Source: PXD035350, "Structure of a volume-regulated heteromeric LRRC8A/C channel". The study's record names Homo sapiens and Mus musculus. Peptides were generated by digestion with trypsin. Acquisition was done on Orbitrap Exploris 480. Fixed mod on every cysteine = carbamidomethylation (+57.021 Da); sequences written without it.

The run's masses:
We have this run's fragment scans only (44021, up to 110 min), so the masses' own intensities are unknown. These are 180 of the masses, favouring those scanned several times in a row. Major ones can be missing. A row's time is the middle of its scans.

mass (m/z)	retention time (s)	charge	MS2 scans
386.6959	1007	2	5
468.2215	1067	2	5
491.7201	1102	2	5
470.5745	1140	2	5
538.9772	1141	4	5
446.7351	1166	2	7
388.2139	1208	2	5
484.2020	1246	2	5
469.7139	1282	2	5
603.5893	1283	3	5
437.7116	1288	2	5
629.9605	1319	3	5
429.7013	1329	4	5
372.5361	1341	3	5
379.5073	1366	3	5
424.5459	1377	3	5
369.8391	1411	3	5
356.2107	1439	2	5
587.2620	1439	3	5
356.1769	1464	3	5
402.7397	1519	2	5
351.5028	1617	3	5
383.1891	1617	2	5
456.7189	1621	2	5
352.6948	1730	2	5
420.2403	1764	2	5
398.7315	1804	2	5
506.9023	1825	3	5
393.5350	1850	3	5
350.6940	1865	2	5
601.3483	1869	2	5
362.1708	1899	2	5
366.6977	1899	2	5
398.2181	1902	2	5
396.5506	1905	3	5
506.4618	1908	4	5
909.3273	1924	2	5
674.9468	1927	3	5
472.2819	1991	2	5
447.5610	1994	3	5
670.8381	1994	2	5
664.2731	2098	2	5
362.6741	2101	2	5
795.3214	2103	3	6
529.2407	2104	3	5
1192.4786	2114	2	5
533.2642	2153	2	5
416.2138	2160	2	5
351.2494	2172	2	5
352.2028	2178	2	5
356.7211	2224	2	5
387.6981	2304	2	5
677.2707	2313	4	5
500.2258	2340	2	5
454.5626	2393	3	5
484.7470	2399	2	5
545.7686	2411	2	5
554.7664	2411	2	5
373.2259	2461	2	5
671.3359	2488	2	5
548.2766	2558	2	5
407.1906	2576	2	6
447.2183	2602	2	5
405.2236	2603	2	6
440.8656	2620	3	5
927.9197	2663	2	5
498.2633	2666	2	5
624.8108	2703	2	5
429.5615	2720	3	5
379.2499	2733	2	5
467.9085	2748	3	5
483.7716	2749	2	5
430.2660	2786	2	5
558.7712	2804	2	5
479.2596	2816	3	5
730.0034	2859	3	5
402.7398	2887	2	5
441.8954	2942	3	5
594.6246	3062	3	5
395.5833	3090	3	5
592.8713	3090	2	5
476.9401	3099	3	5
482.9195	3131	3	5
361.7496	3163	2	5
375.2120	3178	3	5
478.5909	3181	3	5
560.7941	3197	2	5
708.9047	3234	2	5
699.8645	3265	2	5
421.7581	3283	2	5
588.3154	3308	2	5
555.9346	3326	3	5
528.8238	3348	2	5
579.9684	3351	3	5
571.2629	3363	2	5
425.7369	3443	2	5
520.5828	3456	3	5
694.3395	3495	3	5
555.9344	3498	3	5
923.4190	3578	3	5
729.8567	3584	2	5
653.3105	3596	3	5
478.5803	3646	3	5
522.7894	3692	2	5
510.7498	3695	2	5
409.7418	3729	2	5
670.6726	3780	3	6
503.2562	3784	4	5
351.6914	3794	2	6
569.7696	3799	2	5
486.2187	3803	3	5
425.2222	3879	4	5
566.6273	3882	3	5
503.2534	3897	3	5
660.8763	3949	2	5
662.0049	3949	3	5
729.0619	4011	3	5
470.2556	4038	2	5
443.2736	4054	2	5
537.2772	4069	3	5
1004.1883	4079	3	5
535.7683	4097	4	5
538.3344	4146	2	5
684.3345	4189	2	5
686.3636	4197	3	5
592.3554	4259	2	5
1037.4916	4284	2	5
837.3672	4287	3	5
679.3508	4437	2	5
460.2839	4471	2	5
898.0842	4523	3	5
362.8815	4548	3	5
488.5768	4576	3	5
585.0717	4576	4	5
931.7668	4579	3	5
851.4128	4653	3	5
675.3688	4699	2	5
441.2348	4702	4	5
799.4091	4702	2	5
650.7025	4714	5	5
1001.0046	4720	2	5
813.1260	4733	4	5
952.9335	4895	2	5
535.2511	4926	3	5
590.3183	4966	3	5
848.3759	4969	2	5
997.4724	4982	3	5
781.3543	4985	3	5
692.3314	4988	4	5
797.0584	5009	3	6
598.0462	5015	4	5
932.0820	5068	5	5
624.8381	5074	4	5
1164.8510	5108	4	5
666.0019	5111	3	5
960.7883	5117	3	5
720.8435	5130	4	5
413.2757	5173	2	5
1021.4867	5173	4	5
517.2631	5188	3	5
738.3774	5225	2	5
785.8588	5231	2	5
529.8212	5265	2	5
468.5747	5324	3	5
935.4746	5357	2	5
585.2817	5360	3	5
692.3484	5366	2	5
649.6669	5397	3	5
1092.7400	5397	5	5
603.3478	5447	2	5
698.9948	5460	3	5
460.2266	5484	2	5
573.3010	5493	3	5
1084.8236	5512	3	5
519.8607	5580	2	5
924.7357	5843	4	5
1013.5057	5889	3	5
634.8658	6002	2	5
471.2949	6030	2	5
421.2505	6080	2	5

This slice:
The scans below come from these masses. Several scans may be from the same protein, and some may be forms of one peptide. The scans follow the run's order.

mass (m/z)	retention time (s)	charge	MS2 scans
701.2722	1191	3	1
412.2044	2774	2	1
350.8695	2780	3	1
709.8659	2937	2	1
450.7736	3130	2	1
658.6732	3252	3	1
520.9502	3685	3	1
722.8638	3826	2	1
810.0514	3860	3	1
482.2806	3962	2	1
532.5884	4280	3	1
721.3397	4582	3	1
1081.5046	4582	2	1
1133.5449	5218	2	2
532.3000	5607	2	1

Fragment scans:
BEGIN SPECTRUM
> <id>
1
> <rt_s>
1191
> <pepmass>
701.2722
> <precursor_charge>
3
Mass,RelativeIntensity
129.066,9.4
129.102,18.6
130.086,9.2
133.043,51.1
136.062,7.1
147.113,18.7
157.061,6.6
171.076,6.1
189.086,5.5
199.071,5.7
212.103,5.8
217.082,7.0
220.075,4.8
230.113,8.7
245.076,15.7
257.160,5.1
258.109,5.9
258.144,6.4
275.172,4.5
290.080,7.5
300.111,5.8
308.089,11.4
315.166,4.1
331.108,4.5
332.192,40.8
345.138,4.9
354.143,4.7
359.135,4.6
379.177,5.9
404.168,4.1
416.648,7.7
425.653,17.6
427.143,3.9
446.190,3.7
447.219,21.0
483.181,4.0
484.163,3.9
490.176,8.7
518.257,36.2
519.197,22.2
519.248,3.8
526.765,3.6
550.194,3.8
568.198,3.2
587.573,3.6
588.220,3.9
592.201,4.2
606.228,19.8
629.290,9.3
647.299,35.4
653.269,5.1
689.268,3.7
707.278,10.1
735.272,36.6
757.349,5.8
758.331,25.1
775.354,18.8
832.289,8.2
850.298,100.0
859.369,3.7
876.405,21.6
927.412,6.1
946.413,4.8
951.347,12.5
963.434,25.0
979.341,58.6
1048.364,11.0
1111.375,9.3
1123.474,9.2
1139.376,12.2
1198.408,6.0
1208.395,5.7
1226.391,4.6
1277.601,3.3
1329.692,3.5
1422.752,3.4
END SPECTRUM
Peak assignments:
mz,ion
147.113,y1 +K
275.172,y2 +Q
332.192,y3 +G
447.219,y4 +D
518.257,y5 +A
647.299,y6 +E
775.354,y7 +Q
876.405,y8 +T
963.434,y9 +S
1123.474,y10 +C
404.168,b3 +CRS
519.197,b4 +D
606.228,b5 +S
735.272,b6 +E
850.298,b7 +D
425.653,b7++
979.341,b8 +E
490.176,b8++
1139.376,b9 +C
129.102,y1-H2O
130.086,y1-NH3
257.160,y2-H2O
258.144,y2-NH3
315.166,y3-NH3
629.290,y6-H2O
757.349,y7-H2O
758.331,y7-NH3
379.177,y7-H2O++
946.413,y9-NH3
300.111,b2-NH3
588.220,b5-H2O
359.135,b6-H2O++
832.289,b7-H2O
416.648,b7-H2O++
1208.395,b10-H2O
133.043,a1
707.278,a6
951.347,a8
1111.375,a9
171.076,int(ST-H2O)
189.086,int(ST)
199.071,int(SE-H2O)
212.103,int(TQ-H2O)
217.082,int(SE)
230.113,int(TQ)
245.076,int(ED)
258.109,int(QE)
290.080,int(EC)
446.190,int(STQE)
Top candidate: CRSDSEDECSTQEADGQK
Probability correct: 0.99

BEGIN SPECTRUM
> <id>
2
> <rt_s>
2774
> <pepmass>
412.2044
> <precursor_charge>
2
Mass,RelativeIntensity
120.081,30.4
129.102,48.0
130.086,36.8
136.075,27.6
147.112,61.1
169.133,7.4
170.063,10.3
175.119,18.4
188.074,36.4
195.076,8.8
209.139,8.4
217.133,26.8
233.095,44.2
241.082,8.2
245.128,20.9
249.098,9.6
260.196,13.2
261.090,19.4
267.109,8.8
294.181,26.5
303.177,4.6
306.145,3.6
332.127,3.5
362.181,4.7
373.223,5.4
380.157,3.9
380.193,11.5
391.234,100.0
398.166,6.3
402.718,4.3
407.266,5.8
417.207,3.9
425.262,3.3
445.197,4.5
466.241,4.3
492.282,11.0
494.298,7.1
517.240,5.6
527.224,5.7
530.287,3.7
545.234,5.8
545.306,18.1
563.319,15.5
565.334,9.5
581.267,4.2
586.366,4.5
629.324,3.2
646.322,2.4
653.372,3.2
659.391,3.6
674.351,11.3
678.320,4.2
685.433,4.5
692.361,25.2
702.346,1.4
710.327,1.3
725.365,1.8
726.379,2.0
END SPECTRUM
Peak assignments:
mz,ion
147.112,y1 +K
294.181,y2 +F
391.234,y3 +P
492.282,y4 +T
563.319,y5 +A
692.361,y6 +E
261.090,b2 +ME
332.127,b3 +A
129.102,y1-H2O
130.086,y1-NH3
373.223,y3-H2O
545.306,y5-H2O
674.351,y6-H2O
233.095,a2
217.133,int(PF-CO)
245.128,int(PF)
120.081,imm. F
Top candidate: MEATPFK
Probability correct: 0.99

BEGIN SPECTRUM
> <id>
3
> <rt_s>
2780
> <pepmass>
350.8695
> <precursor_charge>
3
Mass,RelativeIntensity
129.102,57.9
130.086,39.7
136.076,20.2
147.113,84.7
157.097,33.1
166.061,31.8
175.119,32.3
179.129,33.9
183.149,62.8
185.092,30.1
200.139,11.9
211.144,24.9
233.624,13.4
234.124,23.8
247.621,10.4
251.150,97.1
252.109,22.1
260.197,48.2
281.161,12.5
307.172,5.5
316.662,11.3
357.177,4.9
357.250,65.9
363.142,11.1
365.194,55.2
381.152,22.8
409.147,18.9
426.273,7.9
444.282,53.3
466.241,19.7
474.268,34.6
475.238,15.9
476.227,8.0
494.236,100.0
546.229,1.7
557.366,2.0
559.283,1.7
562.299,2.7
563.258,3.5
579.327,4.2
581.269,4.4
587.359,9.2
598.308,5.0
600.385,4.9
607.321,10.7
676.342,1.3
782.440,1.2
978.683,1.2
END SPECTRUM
Peak assignments:
mz,ion
147.113,y1 +K
260.197,y2 +L
357.250,y3 +P
179.129,y3++
444.282,y4 +S
557.366,y5 +L
251.150,b2 +IH
365.194,b3 +N
494.236,b4 +E
247.621,b4++
607.321,b5 +L
129.102,y1-H2O
130.086,y1-NH3
426.273,y4-H2O
782.440,y7-H2O
476.227,b4-H2O
676.342,b6-H2O
466.241,a4
579.327,a5
157.097,int(SP-CO)
183.149,int(PL-CO)
185.092,int(SP)
211.144,int(PL)
252.109,int(HN)
357.177,int(NEL)
363.142,int(HNE-H2O)
381.152,int(HNE)
Top candidate: IHNELSPLK
Probability correct: 0.99

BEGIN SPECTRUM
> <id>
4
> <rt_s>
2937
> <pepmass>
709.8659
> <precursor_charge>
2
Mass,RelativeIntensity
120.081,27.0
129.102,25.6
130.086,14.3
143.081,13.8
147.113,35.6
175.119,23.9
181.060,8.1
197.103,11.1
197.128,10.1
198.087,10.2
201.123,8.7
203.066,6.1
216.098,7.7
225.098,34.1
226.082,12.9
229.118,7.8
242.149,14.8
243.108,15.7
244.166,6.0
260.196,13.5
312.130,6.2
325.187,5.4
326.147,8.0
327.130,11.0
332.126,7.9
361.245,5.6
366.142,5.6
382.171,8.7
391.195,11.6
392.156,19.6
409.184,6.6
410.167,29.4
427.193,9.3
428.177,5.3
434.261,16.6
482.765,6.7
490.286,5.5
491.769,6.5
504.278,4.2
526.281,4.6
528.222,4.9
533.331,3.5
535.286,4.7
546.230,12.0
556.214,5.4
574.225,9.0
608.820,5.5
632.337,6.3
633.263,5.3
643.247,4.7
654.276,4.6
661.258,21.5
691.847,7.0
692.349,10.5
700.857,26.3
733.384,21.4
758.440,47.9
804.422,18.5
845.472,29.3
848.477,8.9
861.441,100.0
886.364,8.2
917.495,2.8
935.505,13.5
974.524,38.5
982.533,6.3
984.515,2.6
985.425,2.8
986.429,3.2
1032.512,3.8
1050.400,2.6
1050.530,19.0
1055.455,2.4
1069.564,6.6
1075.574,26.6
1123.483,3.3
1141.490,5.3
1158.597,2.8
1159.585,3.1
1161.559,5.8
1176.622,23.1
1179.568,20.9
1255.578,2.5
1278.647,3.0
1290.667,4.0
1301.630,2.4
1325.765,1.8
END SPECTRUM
Peak assignments:
mz,ion
175.119,y1 +R
391.195,y3 +SE
504.278,y4 +L
632.337,y5 +Q
733.384,y6 +T
804.422,y7 +A
861.441,y8 +G
974.524,y9 +L
1075.574,y10 +T
1176.622,y11 +T
1290.667,y12 +N
243.108,b2 +QN
1159.585,y11-NH3
225.098,b2-H2O
226.082,b2-NH3
326.147,b3-H2O
327.130,b3-NH3
427.193,b4-H2O
428.177,b4-NH3
700.857,precursor-H2O++
242.149,int(LGA)
Top candidate: QNTTLGATQLSER
Probability correct: 0.99

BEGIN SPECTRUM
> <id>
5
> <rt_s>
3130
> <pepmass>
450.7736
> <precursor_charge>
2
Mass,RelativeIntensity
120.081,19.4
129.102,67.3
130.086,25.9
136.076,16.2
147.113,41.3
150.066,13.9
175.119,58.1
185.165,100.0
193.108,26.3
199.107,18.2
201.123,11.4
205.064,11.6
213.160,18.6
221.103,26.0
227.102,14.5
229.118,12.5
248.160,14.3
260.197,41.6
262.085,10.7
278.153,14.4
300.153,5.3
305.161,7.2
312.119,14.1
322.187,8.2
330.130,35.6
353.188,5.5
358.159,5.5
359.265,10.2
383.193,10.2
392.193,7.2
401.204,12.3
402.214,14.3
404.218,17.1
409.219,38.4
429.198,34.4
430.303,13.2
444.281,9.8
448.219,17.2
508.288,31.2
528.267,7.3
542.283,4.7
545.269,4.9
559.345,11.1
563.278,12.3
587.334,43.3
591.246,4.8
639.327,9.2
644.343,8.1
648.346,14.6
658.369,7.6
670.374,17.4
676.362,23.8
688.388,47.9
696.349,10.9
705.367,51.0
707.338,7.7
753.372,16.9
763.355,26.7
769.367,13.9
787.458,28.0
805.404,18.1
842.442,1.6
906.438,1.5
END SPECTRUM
Peak assignments:
mz,ion
147.113,y1 +K
260.197,y2 +L
359.265,y3 +V
430.303,y4 +A
559.345,y5 +E
688.388,y6 +E
787.458,y7 +V
213.160,b2 +IV
542.283,b5 +EEA
129.102,y1-H2O
130.086,y1-NH3
670.374,y6-H2O
185.165,a2
300.153,int(EAV)
312.119,int(EEA-H2O)
330.130,int(EEA)
358.159,int(VEE)
429.198,int(VEEA)
Top candidate: IVEEAVLK
Probability correct: 0.99
Probable second peptide in the scan: M(+15.99)GGMVSFR, 2+, precursor 450.71. Ions: y1 175.119, b2 205.064, b3 262.085, y2 322.187, y3 409.219, y4 508.288, y5 639.327, y6 696.349, y7 753.372

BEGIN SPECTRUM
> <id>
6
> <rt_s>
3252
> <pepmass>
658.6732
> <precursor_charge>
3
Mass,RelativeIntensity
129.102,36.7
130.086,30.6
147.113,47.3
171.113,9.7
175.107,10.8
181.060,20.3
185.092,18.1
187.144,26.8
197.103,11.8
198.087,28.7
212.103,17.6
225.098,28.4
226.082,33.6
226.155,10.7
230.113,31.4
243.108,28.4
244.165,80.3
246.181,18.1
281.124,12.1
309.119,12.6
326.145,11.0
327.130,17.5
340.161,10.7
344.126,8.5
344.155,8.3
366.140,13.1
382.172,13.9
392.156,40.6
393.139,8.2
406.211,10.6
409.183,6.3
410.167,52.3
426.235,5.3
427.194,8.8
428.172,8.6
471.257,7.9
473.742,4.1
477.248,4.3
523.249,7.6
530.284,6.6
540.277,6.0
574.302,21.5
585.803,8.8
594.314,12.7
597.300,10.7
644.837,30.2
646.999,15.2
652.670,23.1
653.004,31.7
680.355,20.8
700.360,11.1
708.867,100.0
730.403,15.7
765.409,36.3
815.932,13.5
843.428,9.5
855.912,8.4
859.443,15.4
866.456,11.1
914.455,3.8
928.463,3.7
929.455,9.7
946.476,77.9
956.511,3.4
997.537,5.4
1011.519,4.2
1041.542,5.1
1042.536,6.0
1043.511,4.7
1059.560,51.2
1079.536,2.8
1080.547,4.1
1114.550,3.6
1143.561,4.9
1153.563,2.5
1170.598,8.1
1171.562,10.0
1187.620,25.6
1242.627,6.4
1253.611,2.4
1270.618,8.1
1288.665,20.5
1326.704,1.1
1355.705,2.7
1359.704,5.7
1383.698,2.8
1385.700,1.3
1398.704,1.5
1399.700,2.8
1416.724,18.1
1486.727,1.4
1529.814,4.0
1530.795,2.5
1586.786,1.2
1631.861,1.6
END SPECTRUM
Compared with scan 4, this peptide measures about 555.28 Da heavier. The peaks in common include that scan's b2. Shifted by that mass: scan 4's y1 to 730.403 (y6 here), y3 to 946.476 (y8 here), y4 to 1059.560 (y9 here), y5 to 1187.620 (y10 here), y6 to 1288.665 (y11 here).
Peak assignments:
mz,ion
147.113,y1 +K
246.181,y2 +V
406.211,y3 +C
477.248,y4 +A
574.302,y5 +P
730.403,y6 +R
859.443,y7 +E
946.476,y8 +S
473.742,y8++
1059.560,y9 +L
530.284,y9++
1187.620,y10 +Q
594.314,y10++
1288.665,y11 +T
644.837,y11++
1359.704,y12 +A
680.355,y12++
1416.724,y13 +G
708.867,y13++
1529.814,y14 +L
765.409,y14++
815.932,y15++ +T
866.456,y16++ +T
243.108,b2 +QN
344.155,b3 +T
914.455,b17++
129.102,y1-H2O
130.086,y1-NH3
928.463,y8-H2O
929.455,y8-NH3
1041.542,y9-H2O
1042.536,y9-NH3
1170.598,y10-NH3
585.803,y10-NH3++
1398.704,y13-H2O
1399.700,y13-NH3
700.360,y13-NH3++
225.098,b2-H2O
226.082,b2-NH3
326.145,b3-H2O
327.130,b3-NH3
427.194,b4-H2O
540.277,b5-H2O
597.300,b6-H2O
1011.519,b10-NH3
855.912,b16-H2O++
652.670,precursor-H2O+++
653.004,precursor-NH3+++
171.113,int(LG)
212.103,int(TQ-H2O)
230.113,int(TQ)
Top candidate: QNTTLGATQLSERPACVK
Probability correct: 0.99

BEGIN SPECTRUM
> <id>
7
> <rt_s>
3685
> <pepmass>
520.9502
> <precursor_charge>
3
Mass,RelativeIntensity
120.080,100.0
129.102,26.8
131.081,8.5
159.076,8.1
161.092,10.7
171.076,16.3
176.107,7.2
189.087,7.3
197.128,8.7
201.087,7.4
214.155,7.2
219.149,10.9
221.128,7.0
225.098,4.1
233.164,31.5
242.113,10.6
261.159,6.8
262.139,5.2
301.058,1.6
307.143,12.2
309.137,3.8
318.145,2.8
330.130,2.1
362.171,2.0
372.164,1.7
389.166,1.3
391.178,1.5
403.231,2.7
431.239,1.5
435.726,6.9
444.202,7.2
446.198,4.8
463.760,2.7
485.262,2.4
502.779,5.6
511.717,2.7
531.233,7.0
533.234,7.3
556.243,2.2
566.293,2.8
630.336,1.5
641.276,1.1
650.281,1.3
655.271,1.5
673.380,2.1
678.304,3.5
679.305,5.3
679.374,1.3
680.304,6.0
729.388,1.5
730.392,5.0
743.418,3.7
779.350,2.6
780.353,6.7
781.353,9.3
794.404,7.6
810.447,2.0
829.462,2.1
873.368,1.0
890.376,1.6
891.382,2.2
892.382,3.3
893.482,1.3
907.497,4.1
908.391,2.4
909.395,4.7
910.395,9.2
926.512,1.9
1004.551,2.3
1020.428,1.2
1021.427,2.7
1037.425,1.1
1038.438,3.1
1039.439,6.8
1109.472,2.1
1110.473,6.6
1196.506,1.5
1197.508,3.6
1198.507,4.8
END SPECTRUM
Peak assignments:
mz,ion
261.159,y2 +NK
131.081,y2++
794.404,y6
907.497,y7 +L
566.293,y9++ +SH
630.336,y10++ +K
730.392,y12++ +VT
129.102,y1-H2O
Top candidate: TVTKSHLQEYLNK
Probability correct: 0.55

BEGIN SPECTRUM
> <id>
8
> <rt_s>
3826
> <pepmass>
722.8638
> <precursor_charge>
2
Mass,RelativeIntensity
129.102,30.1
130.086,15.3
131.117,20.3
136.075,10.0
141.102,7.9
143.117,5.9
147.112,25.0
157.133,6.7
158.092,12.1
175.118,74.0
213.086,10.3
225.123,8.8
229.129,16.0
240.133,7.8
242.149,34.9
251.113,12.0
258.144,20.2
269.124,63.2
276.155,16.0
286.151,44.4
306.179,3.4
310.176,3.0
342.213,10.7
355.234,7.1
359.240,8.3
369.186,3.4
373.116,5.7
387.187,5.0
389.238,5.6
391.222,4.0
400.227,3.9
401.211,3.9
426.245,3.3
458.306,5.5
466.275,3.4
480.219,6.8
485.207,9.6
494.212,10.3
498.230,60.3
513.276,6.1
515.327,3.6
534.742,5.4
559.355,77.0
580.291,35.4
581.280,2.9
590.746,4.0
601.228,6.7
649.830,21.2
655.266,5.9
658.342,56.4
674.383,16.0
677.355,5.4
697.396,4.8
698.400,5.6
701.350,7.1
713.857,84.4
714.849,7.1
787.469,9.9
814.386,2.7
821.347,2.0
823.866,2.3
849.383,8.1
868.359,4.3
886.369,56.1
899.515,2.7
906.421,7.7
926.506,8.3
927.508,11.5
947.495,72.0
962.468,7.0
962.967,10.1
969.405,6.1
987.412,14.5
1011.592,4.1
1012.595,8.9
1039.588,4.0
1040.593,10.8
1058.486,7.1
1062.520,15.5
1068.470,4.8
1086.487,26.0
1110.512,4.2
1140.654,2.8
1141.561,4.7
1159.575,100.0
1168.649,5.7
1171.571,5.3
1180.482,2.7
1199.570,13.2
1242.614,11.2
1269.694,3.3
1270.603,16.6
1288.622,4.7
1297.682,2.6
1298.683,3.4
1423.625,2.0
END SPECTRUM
Peak assignments:
mz,ion
175.118,y1 +R
359.240,y3 +LA
458.306,y4 +V
559.355,y5 +T
674.383,y6 +D
787.469,y7 +L
947.495,y8 +C
1062.520,y9 +D
1159.575,y10 +P
580.291,y10++
658.342,y11++ +R
286.151,b2 +ER
498.230,b4 +PD
886.369,b7 +CLD
987.412,b8 +T
494.212,b8++
1086.487,b9 +V
1199.570,b10 +L
1270.603,b11 +A
158.092,y1-NH3
229.129,y2-NH3
342.213,y3-NH3
1141.561,y10-H2O
649.830,y11-NH3++
269.124,b2-NH3
480.219,b4-H2O
868.359,b7-H2O
969.405,b8-H2O
485.207,b8-H2O++
1068.470,b9-H2O
534.742,b9-H2O++
1058.486,a9
1171.571,a10
1242.614,a11
713.857,precursor-H2O++
213.086,int(PD)
369.186,int(RPD)
373.116,int(PDC)
601.228,int(PDCLD)
Top candidate: ERPDCLDTVLAR
Probability correct: 0.99
Probable second peptide in the scan: RLQDLATQLQEK, 2+, precursor 721.90. Ions: y1 147.112, y2 276.155, b4 513.276, b6 697.396, b8 926.506, b9 1039.588

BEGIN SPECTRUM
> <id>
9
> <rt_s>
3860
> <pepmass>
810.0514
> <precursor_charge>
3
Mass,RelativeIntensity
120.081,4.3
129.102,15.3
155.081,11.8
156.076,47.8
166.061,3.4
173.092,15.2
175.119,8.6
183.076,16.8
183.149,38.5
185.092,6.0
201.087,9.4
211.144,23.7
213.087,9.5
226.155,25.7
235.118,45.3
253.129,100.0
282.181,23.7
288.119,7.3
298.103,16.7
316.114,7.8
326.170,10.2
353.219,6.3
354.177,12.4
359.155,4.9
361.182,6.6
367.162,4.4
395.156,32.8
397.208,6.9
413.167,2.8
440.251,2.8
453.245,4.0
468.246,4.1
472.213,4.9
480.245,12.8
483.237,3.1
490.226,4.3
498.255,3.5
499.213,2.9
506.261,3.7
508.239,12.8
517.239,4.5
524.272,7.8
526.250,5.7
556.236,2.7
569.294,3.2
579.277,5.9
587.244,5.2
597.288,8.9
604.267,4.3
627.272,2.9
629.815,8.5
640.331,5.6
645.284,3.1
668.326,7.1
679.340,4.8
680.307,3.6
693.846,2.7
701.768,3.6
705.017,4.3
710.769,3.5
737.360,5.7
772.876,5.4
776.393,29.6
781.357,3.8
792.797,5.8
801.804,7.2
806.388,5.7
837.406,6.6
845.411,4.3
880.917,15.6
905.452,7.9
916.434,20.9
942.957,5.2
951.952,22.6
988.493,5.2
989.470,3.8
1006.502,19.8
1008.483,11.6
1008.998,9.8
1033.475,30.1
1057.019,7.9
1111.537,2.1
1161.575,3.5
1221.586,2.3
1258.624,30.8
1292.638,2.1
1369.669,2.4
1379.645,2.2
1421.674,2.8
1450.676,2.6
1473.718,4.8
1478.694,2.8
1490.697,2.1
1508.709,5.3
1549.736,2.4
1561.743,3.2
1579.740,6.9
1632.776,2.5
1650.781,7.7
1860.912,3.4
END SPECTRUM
Peak assignments:
mz,ion
156.076,y1 +H
253.129,y2 +P
354.177,y3 +T
453.245,y4 +V
679.340,y6 +PE
776.393,y7 +P
1033.475,y9 +PC
517.239,y9++
1161.575,y10 +K
1258.624,y11 +P
629.815,y11++
693.846,y12++ +Q
1473.718,y13 +S
737.360,y13++
772.876,y14++ +A
837.406,y15++ +E
880.917,y16++ +S
916.434,y17++ +A
951.952,y18++ +A
1057.019,y20++ +PL
705.017,y20+++
201.087,b2 +EA
316.114,b3 +D
413.167,b4 +P
526.250,b5 +L
597.288,b6 +A
668.326,b7 +A
235.118,y2-H2O
183.076,b2-H2O
298.103,b3-H2O
395.156,b4-H2O
508.239,b5-H2O
579.277,b6-H2O
173.092,a2
288.119,a3
498.255,a5
569.294,a6
640.331,a7
183.149,int(PL-CO)
185.092,int(DP-CO)
211.144,int(PL)
213.087,int(DP)
226.155,int(PK)
282.181,int(PLA)
326.170,int(DPL)
353.219,int(PLAA)
359.155,int(AASE)
397.208,int(ADPL)
440.251,int(PLAAS)
483.237,int(PKPC)
524.272,int(PPEVT)
680.307,int(PCPPEV)
Top candidate: EADPLAASEASQPKPCPPEVTPH
Probability correct: 0.99

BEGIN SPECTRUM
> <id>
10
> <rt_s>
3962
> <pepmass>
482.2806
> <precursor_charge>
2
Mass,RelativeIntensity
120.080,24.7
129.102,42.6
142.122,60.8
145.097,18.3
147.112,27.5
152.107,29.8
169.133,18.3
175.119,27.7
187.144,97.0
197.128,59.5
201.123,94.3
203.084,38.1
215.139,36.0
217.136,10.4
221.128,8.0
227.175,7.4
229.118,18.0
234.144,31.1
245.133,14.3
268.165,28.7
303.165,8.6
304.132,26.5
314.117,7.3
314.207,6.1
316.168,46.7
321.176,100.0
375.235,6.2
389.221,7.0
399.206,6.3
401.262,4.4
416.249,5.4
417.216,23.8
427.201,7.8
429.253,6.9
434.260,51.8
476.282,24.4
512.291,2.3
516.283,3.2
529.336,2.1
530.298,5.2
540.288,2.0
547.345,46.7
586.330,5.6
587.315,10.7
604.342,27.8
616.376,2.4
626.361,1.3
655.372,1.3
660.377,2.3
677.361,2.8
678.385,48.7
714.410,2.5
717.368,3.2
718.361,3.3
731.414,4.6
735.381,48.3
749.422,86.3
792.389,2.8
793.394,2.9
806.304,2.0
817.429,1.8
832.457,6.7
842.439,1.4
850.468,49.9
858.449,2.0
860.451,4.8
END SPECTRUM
Peak assignments:
mz,ion
147.112,y1 +K
234.144,y2 +S
321.176,y3 +S
434.260,y4 +I
547.345,y5 +L
678.385,y6 +M
749.422,y7 +A
850.468,y8 +T
215.139,b2 +LT
417.216,b4 +AM
530.298,b5 +L
129.102,y1-H2O
303.165,y3-H2O
416.249,y4-H2O
529.336,y5-H2O
660.377,y6-H2O
731.414,y7-H2O
832.457,y8-H2O
197.128,b2-H2O
268.165,b3-H2O
399.206,b4-H2O
512.291,b5-H2O
187.144,a2
389.221,a4
201.123,int(IS)
203.084,int(AM)
217.136,int(ML-CO)
227.175,int(LI)
245.133,int(ML)
304.132,int(TAM)
314.207,int(LIS)
316.168,int(AML)
429.253,int(AMLI)
Top candidate: LTAMLISSK
Probability correct: 0.99

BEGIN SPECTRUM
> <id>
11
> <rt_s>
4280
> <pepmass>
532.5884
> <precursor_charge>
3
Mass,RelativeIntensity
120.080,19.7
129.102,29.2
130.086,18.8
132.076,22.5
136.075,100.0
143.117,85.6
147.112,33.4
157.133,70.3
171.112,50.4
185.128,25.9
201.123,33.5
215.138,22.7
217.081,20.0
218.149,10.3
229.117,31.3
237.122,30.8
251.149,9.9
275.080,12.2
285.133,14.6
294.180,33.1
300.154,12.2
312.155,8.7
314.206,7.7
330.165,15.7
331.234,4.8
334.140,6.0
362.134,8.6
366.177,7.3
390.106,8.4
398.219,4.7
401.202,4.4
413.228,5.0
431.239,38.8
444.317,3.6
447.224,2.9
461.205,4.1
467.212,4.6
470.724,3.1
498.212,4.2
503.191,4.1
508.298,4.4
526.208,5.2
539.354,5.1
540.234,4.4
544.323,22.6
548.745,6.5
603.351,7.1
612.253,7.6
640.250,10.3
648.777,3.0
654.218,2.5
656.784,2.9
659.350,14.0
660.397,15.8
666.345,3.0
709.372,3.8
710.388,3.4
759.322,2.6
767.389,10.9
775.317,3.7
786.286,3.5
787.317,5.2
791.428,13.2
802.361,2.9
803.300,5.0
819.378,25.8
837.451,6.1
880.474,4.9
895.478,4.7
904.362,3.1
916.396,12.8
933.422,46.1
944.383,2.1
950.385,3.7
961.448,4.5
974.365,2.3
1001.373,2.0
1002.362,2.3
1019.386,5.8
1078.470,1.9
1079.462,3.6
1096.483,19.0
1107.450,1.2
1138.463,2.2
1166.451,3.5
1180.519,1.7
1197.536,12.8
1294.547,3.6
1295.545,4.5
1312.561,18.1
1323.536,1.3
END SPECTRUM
Peak assignments:
mz,ion
147.112,y1 +K
294.180,y2 +F
431.239,y3 +H
544.323,y4 +L
659.350,y5 +D
819.378,y6 +C
933.422,y7 +N
467.212,y7++
1096.483,y8 +Y
548.745,y8++
1197.536,y9 +T
1312.561,y10 +D
656.784,y10++
171.112,b2 +VA
129.102,y1-H2O
130.086,y1-NH3
413.228,y3-H2O
802.361,y6-NH3
916.396,y7-NH3
1078.470,y8-H2O
1079.462,y8-NH3
540.234,y8-NH3++
1294.547,y10-H2O
143.117,a2
157.133,int(AI-CO)
185.128,int(AI)
201.123,int(ID-CO)
217.081,int(DT)
229.117,int(ID)
251.149,int(LH)
275.080,int(NC)
285.133,int(HF)
300.154,int(AID)
312.155,int(IDT-H2O)
330.165,int(IDT)
366.177,int(DLH)
390.106,int(NCD)
398.219,int(LHF)
401.202,int(AIDT)
503.191,int(NCDL)
526.208,int(CDLH)
120.080,imm. F
136.075,imm. Y
1295.545,y10-H2O iso1
Top candidate: VAIDTYNCDLHFK
Probability correct: 0.99

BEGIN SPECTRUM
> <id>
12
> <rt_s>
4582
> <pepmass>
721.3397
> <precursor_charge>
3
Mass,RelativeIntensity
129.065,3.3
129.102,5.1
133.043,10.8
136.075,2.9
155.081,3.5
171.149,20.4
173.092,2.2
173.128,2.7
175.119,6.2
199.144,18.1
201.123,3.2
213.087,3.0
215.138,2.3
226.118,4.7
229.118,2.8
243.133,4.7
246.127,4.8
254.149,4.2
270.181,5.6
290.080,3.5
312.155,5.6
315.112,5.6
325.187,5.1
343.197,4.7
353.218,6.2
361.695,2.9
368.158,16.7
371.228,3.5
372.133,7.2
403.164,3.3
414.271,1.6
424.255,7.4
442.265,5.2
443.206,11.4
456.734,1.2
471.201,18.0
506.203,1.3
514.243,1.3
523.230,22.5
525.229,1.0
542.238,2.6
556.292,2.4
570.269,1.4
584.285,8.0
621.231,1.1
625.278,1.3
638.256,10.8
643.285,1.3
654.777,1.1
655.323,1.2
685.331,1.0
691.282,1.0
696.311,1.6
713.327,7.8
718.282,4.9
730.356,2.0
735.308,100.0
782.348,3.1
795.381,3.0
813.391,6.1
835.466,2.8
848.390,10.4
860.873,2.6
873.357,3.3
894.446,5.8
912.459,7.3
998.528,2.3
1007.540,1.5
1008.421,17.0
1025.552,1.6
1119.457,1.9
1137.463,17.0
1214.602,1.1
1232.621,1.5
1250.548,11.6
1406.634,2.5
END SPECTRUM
Peak assignments:
mz,ion
175.119,y1 +R
523.230,y4 +CTS
638.256,y5 +D
735.308,y6 +P
368.158,y6++
848.390,y7 +I
1008.421,y8 +C
1137.463,y9 +E
1250.548,y10 +I
1406.634,y12 +GV
860.873,y15++ +PGC
199.144,b2 +VV
270.181,b3 +A
371.228,b4 +T
442.265,b5 +A
813.391,b9
912.459,b10 +V
1025.552,b11 +I
506.203,y4-NH3
621.231,y5-NH3
718.282,y6-NH3
1119.457,y9-H2O
353.218,b4-H2O
424.255,b5-H2O
795.381,b9-H2O
894.446,b10-H2O
1007.540,b11-H2O
171.149,a2
414.271,a5
155.081,int(PG)
173.092,int(AT)
213.087,int(PD)
215.138,int(IE-CO)
226.118,int(APG)
243.133,int(IE)
290.080,int(EC)
315.112,int(PGC)
343.197,int(VATA)
372.133,int(PGCG)
403.164,int(IEC)
471.201,int(PGCGV)
584.285,int(PGCGVI)
133.043,imm. C(cam)
Top candidate: VVATAPGCGVIECIPDCTSR
Probability correct: 0.99

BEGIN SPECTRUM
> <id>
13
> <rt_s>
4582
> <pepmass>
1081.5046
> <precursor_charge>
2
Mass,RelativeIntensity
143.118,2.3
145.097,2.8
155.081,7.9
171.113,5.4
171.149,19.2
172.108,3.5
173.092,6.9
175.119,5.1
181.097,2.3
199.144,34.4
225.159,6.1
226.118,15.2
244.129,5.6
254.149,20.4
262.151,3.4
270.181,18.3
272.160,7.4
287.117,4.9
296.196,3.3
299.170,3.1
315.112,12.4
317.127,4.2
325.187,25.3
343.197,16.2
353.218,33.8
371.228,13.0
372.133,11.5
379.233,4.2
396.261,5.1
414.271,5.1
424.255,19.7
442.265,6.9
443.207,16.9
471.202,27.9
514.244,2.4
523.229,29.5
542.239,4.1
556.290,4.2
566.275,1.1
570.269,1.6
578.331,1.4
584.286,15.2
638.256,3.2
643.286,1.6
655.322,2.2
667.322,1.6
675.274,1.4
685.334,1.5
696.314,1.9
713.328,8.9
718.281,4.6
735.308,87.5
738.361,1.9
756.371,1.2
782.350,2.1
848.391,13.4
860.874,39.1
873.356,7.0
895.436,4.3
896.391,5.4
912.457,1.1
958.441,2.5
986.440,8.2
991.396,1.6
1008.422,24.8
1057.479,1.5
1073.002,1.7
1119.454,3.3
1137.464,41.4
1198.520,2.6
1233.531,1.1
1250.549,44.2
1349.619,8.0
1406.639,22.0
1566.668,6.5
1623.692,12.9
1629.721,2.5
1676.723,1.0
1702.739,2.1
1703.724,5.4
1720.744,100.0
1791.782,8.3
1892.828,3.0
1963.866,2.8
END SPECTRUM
The same neutral mass as scan 12, at another charge and at about the same time. The peaks in common include that scan's y5, y6, y7, y8, y9, y10, y12 and y15++.
Peak assignments:
mz,ion
175.119,y1 +R
262.151,y2 +S
523.229,y4 +CT
638.256,y5 +D
735.308,y6 +P
848.391,y7 +I
1008.422,y8 +C
1137.464,y9 +E
1250.549,y10 +I
1349.619,y11 +V
1406.639,y12 +G
1566.668,y13 +C
1623.692,y14 +G
1720.744,y15 +P
860.874,y15++
1791.782,y16 +A
896.391,y16++
1892.828,y17 +T
1963.866,y18 +A
199.144,b2 +VV
270.181,b3 +A
371.228,b4 +T
442.265,b5 +A
756.371,b8 +PGC
912.457,b10 +GV
718.281,y6-NH3
991.396,y8-NH3
1119.454,y9-H2O
1233.531,y10-NH3
1702.739,y15-H2O
1703.724,y15-NH3
353.218,b4-H2O
424.255,b5-H2O
578.331,b7-H2O
738.361,b8-H2O
171.149,a2
414.271,a5
143.118,int(VA-CO)
145.097,int(AT-CO)
155.081,int(PG)
171.113,int(VA)
173.092,int(AT)
226.118,int(APG)
244.129,int(ATA)
254.149,int(VAT-H2O)
272.160,int(VAT)
315.112,int(PGC)
317.127,int(CGV)
343.197,int(VATA)
372.133,int(PGCG)
471.202,int(PGCGV)
584.286,int(PGCGVI)
Top candidate: VVATAPGCGVIECIPDCTSR
Probability correct: 0.99

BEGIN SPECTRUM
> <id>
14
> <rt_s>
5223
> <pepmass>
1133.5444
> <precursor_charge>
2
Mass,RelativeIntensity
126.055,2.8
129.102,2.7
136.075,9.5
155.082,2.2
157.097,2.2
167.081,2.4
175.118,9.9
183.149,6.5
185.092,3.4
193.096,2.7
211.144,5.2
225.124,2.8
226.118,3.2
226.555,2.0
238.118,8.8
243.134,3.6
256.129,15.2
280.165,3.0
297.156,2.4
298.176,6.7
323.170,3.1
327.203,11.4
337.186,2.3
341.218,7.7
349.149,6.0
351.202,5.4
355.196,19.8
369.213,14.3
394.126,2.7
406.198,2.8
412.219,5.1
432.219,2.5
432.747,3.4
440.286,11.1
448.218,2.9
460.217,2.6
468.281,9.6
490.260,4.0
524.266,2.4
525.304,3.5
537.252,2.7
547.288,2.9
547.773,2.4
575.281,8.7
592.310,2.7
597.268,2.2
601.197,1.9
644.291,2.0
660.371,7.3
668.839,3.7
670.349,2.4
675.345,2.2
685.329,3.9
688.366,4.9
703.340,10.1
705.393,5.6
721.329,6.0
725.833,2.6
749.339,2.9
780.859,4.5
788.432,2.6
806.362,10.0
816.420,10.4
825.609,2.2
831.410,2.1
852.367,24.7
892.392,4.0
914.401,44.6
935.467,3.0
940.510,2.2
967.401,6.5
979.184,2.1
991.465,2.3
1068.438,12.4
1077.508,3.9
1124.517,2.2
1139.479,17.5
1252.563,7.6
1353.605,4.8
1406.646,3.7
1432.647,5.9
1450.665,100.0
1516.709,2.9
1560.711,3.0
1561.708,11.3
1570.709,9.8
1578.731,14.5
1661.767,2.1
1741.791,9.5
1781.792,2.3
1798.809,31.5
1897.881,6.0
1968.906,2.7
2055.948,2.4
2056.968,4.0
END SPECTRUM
Peak assignments:
mz,ion
175.118,y1 +R
432.219,y3 +QE
721.329,y6 +GTM
852.367,y7 +M
967.401,y8 +D
1068.438,y9 +T
1139.479,y10 +A
1252.563,y11 +L
1353.605,y12 +T
1450.665,y13 +P
725.833,y13++
1578.731,y14 +Q
1741.791,y15 +Y
1798.809,y16 +G
1897.881,y17 +V
1968.906,y18 +A
2055.948,y19 +S
211.144,b2 +IP
298.176,b3 +S
369.213,b4 +A
468.281,b5 +V
525.304,b6 +G
688.366,b7 +Y
816.420,b8 +Q
1432.647,y13-H2O
1560.711,y14-H2O
1561.708,y14-NH3
780.859,y14-H2O++
1781.792,y16-NH3
280.165,b3-H2O
351.202,b4-H2O
670.349,b7-H2O
183.149,a2
341.218,a4
440.286,a5
660.371,a7
788.432,a8
129.102,int(VG-CO)
157.097,int(VG)
167.081,int(PS-H2O)
185.092,int(PS)
226.118,int(QP)
238.118,int(PSA-H2O)
256.129,int(PSA)
349.149,int(GYQ)
355.196,int(PSAV)
412.219,int(PSAVG)
448.218,int(VGYQ)
575.281,int(PSAVGY)
136.075,imm. Y
2056.968,y19 iso1
Top candidate: IPSAVGYQPTLATDMGTMQER
Probability correct: 0.99

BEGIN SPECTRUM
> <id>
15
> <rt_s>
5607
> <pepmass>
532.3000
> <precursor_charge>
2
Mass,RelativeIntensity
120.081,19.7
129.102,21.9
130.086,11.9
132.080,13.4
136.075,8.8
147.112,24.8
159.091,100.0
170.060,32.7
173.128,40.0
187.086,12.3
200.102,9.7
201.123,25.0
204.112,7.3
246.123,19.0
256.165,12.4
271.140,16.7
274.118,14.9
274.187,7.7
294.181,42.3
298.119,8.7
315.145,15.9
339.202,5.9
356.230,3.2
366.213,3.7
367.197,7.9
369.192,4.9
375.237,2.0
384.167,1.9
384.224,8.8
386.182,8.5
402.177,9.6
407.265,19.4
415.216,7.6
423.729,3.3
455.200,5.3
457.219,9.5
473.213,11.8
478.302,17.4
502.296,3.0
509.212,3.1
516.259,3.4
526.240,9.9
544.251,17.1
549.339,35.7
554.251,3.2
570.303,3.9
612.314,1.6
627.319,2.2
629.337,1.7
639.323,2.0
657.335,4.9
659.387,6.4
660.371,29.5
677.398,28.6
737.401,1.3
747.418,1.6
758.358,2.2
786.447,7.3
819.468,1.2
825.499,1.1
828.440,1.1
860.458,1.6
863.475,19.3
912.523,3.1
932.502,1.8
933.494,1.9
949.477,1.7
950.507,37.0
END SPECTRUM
Peak assignments:
mz,ion
147.112,y1 +K
294.181,y2 +F
407.265,y3 +I
478.302,y4 +A
549.339,y5 +A
677.398,y6 +Q
339.202,y6++
863.475,y7 +W
950.507,y8 +S
201.123,b2 +IS
657.335,b6
129.102,y1-H2O
130.086,y1-NH3
660.371,y6-NH3
423.729,y7-NH3++
932.502,y8-H2O
369.192,b3-H2O
639.323,b6-H2O
173.128,a2
629.337,a6
200.102,int(QA)
246.123,int(SW-CO)
256.165,int(AAI)
271.140,int(QAA)
274.118,int(SW)
315.145,int(WQ)
384.167,int(SWQ-H2O)
384.224,int(QAAI)
386.182,int(WQA)
402.177,int(SWQ)
457.219,int(WQAA)
473.213,int(SWQA)
120.081,imm. F
159.091,imm. W
Top candidate: ISWQAAIFK
Probability correct: 0.99

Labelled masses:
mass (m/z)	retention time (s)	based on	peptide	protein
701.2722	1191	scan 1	CRSDSEDECSTQEADGQK	PI4KA (or a close relative)
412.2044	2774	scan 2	MEATPFK	PI4KA (or a close relative)
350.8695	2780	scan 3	IHNELSPLK	PI4KA
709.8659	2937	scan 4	QNTTLGATQLSER	PI4KA
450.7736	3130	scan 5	IVEEAVLK	PI4KA (or a close relative)
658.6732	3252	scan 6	QNTTLGATQLSERPACVK	PI4KA
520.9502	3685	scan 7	TVTKSHLQEYLNK (uncertain)	PI4KA, if the peptide is right
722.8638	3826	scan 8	ERPDCLDTVLAR	VPS18
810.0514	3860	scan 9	EADPLAASEASQPKPCPPEVTPH	PI4KA (or a close relative)
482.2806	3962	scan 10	LTAMLISSK	PI4KA
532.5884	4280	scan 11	VAIDTYNCDLHFK	HNRNPUL1
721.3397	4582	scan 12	VVATAPGCGVIECIPDCTSR	PI4KA (or a close relative)
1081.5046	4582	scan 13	VVATAPGCGVIECIPDCTSR	PI4KA (or a close relative)
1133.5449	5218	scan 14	IPSAVGYQPTLATDMGTMQER	ATP5F1B
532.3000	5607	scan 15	ISWQAAIFK	PI4KA (or a close relative)

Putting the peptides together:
- Scans 1, 2, 3, 4, 5, 6, 9, 10, 12, 13 and 15: 10 peptides of Phosphatidylinositol 4-kinase alpha (PI4KA, P42356). These scans cover residues 339-346, 424-432, 1116-1133, 1196-1204, 1273-1295, 1824-1850, 1886-1905 and 2008-2014 of its 2102 residues. 6 of the peptides could also come from a close relative. Scan 7 may belong here too.